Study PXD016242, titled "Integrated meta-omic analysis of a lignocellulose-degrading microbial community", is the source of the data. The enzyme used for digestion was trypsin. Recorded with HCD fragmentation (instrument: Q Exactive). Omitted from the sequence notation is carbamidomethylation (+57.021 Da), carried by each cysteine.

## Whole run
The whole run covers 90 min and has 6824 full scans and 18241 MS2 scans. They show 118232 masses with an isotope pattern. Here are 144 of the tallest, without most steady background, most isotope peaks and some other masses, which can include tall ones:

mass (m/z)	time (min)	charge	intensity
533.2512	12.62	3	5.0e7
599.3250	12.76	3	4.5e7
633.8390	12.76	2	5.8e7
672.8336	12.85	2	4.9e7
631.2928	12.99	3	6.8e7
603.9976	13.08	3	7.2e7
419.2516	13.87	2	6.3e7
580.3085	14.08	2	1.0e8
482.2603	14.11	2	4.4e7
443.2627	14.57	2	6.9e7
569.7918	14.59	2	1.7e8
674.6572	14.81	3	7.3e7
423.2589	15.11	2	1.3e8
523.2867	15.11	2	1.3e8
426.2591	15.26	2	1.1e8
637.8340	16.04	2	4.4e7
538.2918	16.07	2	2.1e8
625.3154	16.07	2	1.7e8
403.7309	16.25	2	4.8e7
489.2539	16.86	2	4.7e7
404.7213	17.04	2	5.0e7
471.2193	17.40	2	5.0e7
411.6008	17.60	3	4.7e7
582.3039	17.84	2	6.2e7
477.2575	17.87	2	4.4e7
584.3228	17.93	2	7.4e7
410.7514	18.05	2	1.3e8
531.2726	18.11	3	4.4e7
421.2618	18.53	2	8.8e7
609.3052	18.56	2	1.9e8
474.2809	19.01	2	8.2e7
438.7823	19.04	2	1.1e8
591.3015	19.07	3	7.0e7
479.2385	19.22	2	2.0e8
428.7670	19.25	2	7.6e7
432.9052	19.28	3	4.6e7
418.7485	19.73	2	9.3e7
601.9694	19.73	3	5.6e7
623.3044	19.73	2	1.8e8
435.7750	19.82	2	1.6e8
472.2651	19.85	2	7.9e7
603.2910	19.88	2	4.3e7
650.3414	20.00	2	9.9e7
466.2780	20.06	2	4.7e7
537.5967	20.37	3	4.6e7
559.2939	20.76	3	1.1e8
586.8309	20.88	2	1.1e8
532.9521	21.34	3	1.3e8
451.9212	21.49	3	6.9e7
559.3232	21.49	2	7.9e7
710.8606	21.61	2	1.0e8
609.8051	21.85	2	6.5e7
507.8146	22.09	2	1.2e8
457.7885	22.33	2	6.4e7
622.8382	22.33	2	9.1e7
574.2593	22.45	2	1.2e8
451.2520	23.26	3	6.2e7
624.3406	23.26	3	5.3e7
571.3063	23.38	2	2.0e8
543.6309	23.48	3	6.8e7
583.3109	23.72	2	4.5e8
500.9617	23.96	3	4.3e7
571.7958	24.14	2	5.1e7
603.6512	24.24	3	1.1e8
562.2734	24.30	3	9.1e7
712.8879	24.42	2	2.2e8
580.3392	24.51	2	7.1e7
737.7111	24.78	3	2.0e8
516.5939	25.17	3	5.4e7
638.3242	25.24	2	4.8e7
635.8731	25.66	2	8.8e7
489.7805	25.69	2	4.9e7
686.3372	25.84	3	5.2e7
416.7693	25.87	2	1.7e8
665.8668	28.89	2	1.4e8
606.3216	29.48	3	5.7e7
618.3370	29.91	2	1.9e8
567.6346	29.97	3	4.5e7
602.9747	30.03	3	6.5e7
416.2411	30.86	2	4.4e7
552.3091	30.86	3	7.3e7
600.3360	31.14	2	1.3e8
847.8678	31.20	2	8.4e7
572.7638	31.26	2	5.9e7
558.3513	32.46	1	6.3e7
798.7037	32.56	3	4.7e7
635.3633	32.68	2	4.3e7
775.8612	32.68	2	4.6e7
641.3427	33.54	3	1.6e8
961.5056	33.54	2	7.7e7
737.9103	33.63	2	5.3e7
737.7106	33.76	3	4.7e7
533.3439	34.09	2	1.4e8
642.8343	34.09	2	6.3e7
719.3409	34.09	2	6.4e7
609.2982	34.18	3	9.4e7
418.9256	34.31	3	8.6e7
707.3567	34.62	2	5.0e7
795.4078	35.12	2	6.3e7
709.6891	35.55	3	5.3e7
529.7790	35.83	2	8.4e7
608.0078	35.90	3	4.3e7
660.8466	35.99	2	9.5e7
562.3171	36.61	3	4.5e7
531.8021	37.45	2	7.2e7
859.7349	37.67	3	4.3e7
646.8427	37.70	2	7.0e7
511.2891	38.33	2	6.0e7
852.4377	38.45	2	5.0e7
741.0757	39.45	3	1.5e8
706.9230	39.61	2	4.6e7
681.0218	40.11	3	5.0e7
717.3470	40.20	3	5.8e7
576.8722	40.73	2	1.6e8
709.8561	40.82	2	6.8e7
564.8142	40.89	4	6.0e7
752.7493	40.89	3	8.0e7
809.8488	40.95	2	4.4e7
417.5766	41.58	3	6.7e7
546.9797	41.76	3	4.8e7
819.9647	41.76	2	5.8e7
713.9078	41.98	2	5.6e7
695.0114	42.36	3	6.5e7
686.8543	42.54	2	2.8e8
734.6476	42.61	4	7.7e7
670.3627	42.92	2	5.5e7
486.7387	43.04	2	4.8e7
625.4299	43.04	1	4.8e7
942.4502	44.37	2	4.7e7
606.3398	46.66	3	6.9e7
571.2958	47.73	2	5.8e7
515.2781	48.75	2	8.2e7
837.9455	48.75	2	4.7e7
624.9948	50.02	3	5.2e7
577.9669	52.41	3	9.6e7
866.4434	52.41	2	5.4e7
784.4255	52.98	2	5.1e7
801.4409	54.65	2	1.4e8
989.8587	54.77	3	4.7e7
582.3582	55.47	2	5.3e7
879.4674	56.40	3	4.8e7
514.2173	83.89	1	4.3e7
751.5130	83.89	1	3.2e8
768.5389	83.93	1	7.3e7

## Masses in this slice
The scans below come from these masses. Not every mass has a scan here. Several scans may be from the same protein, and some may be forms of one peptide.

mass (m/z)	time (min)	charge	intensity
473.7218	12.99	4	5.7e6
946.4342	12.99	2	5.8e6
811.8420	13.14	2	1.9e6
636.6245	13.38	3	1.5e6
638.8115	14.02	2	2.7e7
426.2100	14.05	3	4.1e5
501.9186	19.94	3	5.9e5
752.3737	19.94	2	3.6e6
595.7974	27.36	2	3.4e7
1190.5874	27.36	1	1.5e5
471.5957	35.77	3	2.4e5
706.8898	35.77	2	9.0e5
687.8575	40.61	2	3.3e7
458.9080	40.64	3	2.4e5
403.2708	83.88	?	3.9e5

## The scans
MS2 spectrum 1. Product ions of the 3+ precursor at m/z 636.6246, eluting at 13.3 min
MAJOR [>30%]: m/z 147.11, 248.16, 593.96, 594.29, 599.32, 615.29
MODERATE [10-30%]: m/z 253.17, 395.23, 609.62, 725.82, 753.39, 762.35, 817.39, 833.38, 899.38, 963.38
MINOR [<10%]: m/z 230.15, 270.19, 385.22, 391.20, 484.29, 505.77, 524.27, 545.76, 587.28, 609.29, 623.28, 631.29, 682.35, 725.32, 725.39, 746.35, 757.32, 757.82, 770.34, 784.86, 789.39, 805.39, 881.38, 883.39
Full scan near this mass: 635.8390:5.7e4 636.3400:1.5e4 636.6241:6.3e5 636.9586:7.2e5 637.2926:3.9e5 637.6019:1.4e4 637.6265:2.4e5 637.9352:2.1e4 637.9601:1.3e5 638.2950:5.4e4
Assigned peaks:
ion	m/z
y1	147.11
y2-H2O	230.15
y2	248.16
b2-NH3	253.17
b2	270.19
b3	385.22
b4	484.29
b5	599.32
precursor-CH4SO+++	615.29
b6-CH4SO	682.35
b6	746.35
b7-CH4SO	753.39
a7	789.39
b7	817.39
b14++	881.38
y7	963.38
Hits: {"IRDVDM[+15.9949]AKEMM[+31.9898]EYTK": "50%", "IRDVDM[+15.9949]AKEM[+31.9898]MEYTK": "35%"}
Too few site-determining ions to place the modification firmly.
Protein: Flagellin (fla, L7VMT1, Thermoclostridium stercorarium)

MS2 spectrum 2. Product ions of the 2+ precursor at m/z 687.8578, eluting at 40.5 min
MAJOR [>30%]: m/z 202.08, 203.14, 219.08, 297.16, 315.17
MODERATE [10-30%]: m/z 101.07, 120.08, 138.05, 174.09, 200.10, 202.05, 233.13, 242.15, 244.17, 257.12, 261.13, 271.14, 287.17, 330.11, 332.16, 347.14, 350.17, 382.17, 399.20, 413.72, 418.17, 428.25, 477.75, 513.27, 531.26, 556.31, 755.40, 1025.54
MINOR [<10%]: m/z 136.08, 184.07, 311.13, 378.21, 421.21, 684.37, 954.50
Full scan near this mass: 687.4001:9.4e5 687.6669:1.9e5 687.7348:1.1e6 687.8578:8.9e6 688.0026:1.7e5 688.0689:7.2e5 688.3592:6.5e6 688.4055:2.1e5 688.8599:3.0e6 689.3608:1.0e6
Assigned peaks:
ion	m/z
imm Q	101.07
a2	174.09
b2-H2O	184.07
int(QA)	200.10
b2	202.08
y2	203.14
int(AM[+15.9949])	219.08
int(M[+15.9949]L-CO)	233.13
int(LQ)	242.15
int(QQ)	257.12
int(M[+15.9949]L)	261.13
int(QAA)	271.14
a3	287.17
b3-H2O	297.16
b3	315.17
y3-H2O	332.16
int(QAM[+15.9949])	347.14
y3	350.17
int(QQAA)	399.20
int(AQAM[+15.9949])	418.17
y4	421.21
b4	428.25
b5	556.31
b6	684.37
b7	755.40
b9	954.50
b10	1025.54
Hits: {"NSILQQAAQAM[+15.9949]LA": "99%"}
Protein: Flagellin (fla, L7VMT1, Thermoclostridium stercorarium)

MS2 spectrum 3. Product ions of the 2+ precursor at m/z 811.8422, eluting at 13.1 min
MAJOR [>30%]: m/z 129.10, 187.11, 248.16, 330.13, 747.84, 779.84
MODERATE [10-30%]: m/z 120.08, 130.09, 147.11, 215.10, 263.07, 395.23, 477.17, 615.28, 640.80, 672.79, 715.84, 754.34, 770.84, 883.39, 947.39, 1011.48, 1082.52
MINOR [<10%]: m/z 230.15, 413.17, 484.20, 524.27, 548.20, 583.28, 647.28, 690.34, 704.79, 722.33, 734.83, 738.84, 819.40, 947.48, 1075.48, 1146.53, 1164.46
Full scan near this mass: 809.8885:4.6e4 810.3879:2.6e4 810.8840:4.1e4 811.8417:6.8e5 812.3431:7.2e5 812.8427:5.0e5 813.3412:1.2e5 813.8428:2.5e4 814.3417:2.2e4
Assigned peaks:
ion	m/z
y1-H2O	129.10
y1-NH3	130.09
y1	147.11
a2	187.11
b2	215.10
y2-H2O	230.15
y2	248.16
b3	330.13
b4-CH4SO	413.17
b4	477.17
b5-CH4SO	484.20
b5	548.20
y10-CH4SO++	615.28
y10++	647.28
y6-CH4SO	754.34
precursor-CH4SO++	779.84
y7-CH4SO	883.39
y7	947.39
y8-CH4SO	1011.48
y8	1075.48
y9-CH4SO	1082.52
y9	1146.53
Hits: {"DVDM[+15.9949]AKEM[+15.9949]MEYTK": "50%", "DVDM[+15.9949]AKEMM[+15.9949]EYTK": "50%"}
Too few site-determining ions to place the modification firmly.
Protein: Flagellin (fla, L7VMT1, Thermoclostridium stercorarium)

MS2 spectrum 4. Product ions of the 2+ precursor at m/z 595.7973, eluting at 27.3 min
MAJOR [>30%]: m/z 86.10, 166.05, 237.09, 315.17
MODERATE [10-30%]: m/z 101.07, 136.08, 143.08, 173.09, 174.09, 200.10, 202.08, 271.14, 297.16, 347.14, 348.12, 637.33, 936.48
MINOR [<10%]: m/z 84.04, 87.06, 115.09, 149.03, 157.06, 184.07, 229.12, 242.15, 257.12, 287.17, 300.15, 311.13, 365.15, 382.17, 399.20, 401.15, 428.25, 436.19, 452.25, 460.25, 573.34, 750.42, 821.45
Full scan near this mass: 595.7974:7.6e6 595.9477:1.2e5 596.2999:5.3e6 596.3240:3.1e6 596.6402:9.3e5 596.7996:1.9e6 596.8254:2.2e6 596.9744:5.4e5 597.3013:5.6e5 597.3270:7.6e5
Compared with scan 2, the neutral mass is about 184.12 Da lighter. Recurring here: that scan's b2, b3 and b4. Shifted by that mass: that scan's y3 to 166.05 (y1 here), y4 to 237.09 (y2 here).
Assigned peaks:
ion	m/z
imm Q-NH3	84.04
imm L/I	86.10
a1	87.06
imm Q	101.07
int(AA-CO)	115.09
int(AA)	143.08
y1	166.05
y2-CH4SO	173.09
a2	174.09
b2-H2O	184.07
int(QA)	200.10
b2	202.08
y2	237.09
int(LQ)	242.15
int(QQ)	257.12
int(QAA)	271.14
a3	287.17
b3-H2O	297.16
b3	315.17
y3-H2O	347.14
y3-NH3	348.12
y3	365.15
int(QQAA)	399.20
b4	428.25
y4	436.19
Hits: {"NSILQQAAQAM[+15.9949]": "99%"}
Protein: Flagellin (fla, L7VMT1, Thermoclostridium stercorarium)

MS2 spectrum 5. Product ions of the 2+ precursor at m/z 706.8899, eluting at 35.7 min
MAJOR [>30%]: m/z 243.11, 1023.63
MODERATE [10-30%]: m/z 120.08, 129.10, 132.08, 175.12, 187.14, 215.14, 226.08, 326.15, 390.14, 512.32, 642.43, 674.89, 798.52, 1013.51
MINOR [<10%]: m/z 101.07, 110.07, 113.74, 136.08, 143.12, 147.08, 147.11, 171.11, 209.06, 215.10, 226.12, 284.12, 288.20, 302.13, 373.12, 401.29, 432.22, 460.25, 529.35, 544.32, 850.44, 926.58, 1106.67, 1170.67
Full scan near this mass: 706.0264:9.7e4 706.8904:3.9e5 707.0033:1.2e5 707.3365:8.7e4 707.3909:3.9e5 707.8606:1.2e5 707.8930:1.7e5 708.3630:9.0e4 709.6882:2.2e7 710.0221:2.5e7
Assigned peaks:
ion	m/z
imm Q	101.07
y1	175.12
b2-NH3	226.08
int(PQ)	226.12
b2	243.11
y2	288.20
b3-CH4SO	326.15
b3-NH3	373.12
b3	390.14
y3	401.29
y9++	512.32
y4	529.35
y5	642.43
precursor-CH4SO++	674.89
y7	798.52
y8	926.58
y9	1023.63
y10-CH4SO	1106.67
y10	1170.67
Hits: {"NQM[+15.9949]PQGVLQLLR": "99%"}
Protein: Flagellin (fla, L7VMT1, Thermoclostridium stercorarium)

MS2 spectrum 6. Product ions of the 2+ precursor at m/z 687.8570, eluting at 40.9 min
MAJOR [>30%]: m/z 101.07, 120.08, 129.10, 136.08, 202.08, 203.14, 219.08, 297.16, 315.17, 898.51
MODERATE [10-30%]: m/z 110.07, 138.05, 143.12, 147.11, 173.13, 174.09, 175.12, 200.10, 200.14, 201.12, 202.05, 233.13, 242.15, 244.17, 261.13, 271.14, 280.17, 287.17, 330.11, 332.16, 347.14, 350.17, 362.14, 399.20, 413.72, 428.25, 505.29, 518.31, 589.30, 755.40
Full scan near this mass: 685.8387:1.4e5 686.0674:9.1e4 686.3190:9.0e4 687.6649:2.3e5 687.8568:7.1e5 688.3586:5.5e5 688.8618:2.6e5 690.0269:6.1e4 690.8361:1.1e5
Same precursor as scan 2 and at about the same time. The peaks in common include that scan's b2, b3, b4, b7, y2 and y3.
Assigned peaks:
ion	m/z
imm Q	101.07
a2	174.09
b2	202.08
y2	203.14
int(QAA)	271.14
a3	287.17
b3-H2O	297.16
b3	315.17
y3-H2O	332.16
int(QAM[+15.9949])	347.14
y3	350.17
int(QQAA)	399.20
b4	428.25
b7	755.40
Hits: {"NSILQQAAQAM[+15.9949]LA": "99%"}
Protein: Flagellin (fla, L7VMT1, Thermoclostridium stercorarium)

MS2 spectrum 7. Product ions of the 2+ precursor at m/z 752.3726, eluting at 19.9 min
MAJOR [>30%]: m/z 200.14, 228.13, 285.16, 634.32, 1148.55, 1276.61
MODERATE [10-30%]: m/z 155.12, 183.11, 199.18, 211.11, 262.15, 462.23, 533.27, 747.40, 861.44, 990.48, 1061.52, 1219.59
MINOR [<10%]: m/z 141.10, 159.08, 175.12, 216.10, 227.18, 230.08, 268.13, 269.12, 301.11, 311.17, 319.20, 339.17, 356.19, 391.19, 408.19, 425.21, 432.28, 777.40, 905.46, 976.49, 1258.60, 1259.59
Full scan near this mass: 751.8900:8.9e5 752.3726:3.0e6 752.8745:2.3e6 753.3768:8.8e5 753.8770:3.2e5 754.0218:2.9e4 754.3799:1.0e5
Assigned peaks:
ion	m/z
int(AS)	159.08
y1	175.12
a2	200.14
b2-NH3	211.11
int(GAS)	216.10
b2	228.13
y2	262.15
b3-NH3	268.13
b3	285.16
b4-NH3	339.17
b4	356.19
y3	391.19
b5-H2O	425.21
y4	462.23
y5	533.27
y6	634.32
y7	747.40
y8	861.44
y9	990.48
y10	1061.52
y11	1148.55
y12	1219.59
y13-H2O	1258.60
y13-NH3	1259.59
y13	1276.61
Hits: {"NLGASAENLTAAESR": "99%"}
Protein: Flagellin (fla, L7VMT1, Thermoclostridium stercorarium)

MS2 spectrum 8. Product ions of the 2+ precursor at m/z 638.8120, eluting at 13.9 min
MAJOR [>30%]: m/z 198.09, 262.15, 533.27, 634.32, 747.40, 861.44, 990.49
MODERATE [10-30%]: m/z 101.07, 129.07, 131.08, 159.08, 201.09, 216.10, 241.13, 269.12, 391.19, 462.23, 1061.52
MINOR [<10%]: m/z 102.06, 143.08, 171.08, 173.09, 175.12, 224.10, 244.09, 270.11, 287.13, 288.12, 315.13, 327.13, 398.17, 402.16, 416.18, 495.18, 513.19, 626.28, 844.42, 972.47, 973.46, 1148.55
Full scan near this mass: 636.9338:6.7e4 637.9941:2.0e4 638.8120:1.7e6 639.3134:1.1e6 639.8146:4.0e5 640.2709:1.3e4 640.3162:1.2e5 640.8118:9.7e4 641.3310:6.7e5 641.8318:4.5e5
Compared with scan 7, the neutral mass is about 227.12 Da lighter. Recurring here: that scan's y4, y5, y6, y7, y8, y9, y10 and y11. Moved by the same mass: that scan's b4 to 129.07 (b2 here).
Assigned peaks:
ion	m/z
a2	101.07
imm E	102.06
b2	129.07
int(AS-CO)	131.08
int(AA)	143.08
int(AS)	159.08
int(TA)	173.09
y1	175.12
b3-H2O	198.09
int(AE)	201.09
b3	216.10
int(EN)	244.09
y2	262.15
b4-H2O	269.12
int(SAE-H2O)	270.11
b4	287.13
int(SAE)	288.12
int(AEN)	315.13
y3	391.19
b5-H2O	398.17
int(SAEN)	402.16
b5	416.18
y4	462.23
b6-NH3	513.19
y5	533.27
b7-NH3	626.28
y6	634.32
y7	747.40
y8-NH3	844.42
y8	861.44
y9-H2O	972.47
y9-NH3	973.46
y9	990.49
y10	1061.52
y11	1148.55
Hits: {"GASAENLTAAESR": "99%"}
Protein: Flagellin (fla, L7VMT1, Thermoclostridium stercorarium)

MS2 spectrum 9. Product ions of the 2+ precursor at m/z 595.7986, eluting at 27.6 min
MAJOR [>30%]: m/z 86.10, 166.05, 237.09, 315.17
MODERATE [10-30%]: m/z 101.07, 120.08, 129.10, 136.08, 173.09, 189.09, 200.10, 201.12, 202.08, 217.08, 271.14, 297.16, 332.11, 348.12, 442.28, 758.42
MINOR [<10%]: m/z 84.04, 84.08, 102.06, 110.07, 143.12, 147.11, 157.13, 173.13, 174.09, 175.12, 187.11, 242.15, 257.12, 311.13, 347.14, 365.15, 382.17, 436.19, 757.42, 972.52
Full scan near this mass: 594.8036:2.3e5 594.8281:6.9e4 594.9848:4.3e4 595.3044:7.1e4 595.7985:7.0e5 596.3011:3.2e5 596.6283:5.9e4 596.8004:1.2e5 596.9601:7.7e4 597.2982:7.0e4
The same precursor as scan 4 and at about the same time. Shared peaks include that scan's b2, b3, y1, y2, y3 and y4.
Assigned peaks:
ion	m/z
imm Q-NH3	84.04
imm L/I	86.10
imm Q	101.07
y1-CH4SO	102.06
y1	166.05
y2-CH4SO	173.09
int(SI-CO)	173.13
a2	174.09
int(QA)	200.10
int(SI)	201.12
b2	202.08
y2	237.09
int(LQ)	242.15
int(QQ)	257.12
int(QAA)	271.14
b3-H2O	297.16
b3	315.17
y3-H2O	347.14
y3-NH3	348.12
y3	365.15
y4	436.19
Hits: {"NSILQQAAQAM[+15.9949]": "99%"}
Protein: Flagellin (fla, L7VMT1, Thermoclostridium stercorarium)

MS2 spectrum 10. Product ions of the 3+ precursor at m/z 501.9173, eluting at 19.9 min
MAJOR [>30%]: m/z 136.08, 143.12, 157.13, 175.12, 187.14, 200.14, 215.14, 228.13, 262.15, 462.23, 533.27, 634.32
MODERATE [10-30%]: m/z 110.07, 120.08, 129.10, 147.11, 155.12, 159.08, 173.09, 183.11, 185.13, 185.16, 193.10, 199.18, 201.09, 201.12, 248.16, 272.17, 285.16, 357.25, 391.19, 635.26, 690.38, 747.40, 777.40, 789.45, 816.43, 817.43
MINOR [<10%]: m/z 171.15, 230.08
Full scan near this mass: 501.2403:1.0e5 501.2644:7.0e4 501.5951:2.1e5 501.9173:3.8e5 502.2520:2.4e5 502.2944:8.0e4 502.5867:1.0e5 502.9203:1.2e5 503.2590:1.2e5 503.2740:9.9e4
The same neutral mass as scan 7, at another charge and at about the same time. Shared peaks include that scan's b3, y1, y2, y3, y4, y5, y6 and y7.
Assigned peaks:
ion	m/z
int(AS)	159.08
int(TA)	173.09
y1	175.12
int(LT-CO)	187.14
a2	200.14
int(AE)	201.09
int(LT)	215.14
b2	228.13
y2	262.15
b3	285.16
y3	391.19
y4	462.23
y5	533.27
y6	634.32
y7	747.40
Hits: {"NLGASAENLTAAESR": "90%"}
Protein: Flagellin (fla, L7VMT1, Thermoclostridium stercorarium)

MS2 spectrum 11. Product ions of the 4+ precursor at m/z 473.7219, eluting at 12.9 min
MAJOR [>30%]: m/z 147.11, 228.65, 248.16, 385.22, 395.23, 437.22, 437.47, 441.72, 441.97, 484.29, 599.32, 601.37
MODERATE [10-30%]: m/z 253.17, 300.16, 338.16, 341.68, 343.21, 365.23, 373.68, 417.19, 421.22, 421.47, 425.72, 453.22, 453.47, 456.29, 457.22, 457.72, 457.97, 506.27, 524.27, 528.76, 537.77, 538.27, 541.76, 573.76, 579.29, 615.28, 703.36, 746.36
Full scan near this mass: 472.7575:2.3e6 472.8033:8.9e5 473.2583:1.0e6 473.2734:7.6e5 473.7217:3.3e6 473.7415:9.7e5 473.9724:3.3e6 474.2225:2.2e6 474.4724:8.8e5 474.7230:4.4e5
Assigned peaks:
ion	m/z
y1	147.11
y2	248.16
b2-NH3	253.17
b5++	300.16
b6++	373.68
b3	385.22
a4	456.29
precursor-CH4SO++++	457.72
precursor-CH4SO++++ 13C	457.97
b4	484.29
b9-H2O++	528.76
b9++	537.77
b9++ 13C	538.27
y9-CH4SO++	541.76
y9++	573.76
b5	599.32
b6	746.36
Hits: {"IRDVDM[+15.9949]AKEMM[+15.9949]EYTK": "60%", "IRDVDM[+15.9949]AKEM[+15.9949]MEYTK": "40%"}
Too few site-determining ions to place the modification firmly.
Protein: Flagellin (fla, L7VMT1, Thermoclostridium stercorarium)

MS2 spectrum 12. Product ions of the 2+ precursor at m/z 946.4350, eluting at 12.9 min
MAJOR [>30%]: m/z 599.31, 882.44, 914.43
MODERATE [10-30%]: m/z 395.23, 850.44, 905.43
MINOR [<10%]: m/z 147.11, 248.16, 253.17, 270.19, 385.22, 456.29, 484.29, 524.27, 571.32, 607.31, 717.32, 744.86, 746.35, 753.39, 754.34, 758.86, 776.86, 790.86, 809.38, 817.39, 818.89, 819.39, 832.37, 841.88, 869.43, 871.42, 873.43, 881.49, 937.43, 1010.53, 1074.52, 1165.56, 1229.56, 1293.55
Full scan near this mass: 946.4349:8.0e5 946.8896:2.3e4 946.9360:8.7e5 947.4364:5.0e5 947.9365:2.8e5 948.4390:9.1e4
Assigned peaks:
ion	m/z
y1	147.11
y2	248.16
b2-NH3	253.17
b2	270.19
b3	385.22
a4	456.29
b4	484.29
a5	571.32
b5	599.31
b6	746.35
b7-CH4SO	753.39
y6-CH4SO	754.34
b7	817.39
b8-CH4SO	881.49
precursor-CH4SO++	914.43
precursor-H2O++	937.43
b9-CH4SO	1010.53
b9	1074.52
y10-CH4SO	1229.56
y10	1293.55
Hits: {"IRDVDM[+15.9949]AKEMM[+15.9949]EYTK": "55%", "IRDVDM[+15.9949]AKEM[+15.9949]MEYTK": "40%"}
Too few site-determining ions to place the modification firmly.
Protein: Flagellin (fla, L7VMT1, Thermoclostridium stercorarium)

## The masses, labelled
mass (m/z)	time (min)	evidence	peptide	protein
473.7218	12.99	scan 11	IRDVDM[+15.9949]AKEMM[+15.9949]EYTK (site uncertain)	fla
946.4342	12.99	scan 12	IRDVDM[+15.9949]AKEMM[+15.9949]EYTK (site uncertain)	fla
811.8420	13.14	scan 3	DVDM[+15.9949]AKEM[+15.9949]MEYTK (site uncertain)	fla
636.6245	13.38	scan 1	IRDVDM[+15.9949]AKEMM[+31.9898]EYTK (site uncertain)	fla
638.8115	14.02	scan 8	GASAENLTAAESR	fla
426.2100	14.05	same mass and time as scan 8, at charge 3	GASAENLTAAESR	fla
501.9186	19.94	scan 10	NLGASAENLTAAESR	fla
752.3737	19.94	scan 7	NLGASAENLTAAESR	fla
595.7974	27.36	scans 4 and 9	NSILQQAAQAM[+15.9949]	fla
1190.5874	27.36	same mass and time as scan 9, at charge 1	NSILQQAAQAM[+15.9949]	fla
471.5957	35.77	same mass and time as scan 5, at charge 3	NQM[+15.9949]PQGVLQLLR	fla
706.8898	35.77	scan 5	NQM[+15.9949]PQGVLQLLR	fla
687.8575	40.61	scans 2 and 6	NSILQQAAQAM[+15.9949]LA	fla
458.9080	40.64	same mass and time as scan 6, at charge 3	NSILQQAAQAM[+15.9949]LA	fla
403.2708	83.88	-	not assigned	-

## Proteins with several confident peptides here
- Scans 1, 2, 3, 4, 5, 6, 7, 8, 9, 10, 11 and 12: 7 peptides of Flagellin (fla, L7VMT1, Thermoclostridium stercorarium). These scans cover residues 358-400 and 403-414 of its 414 residues.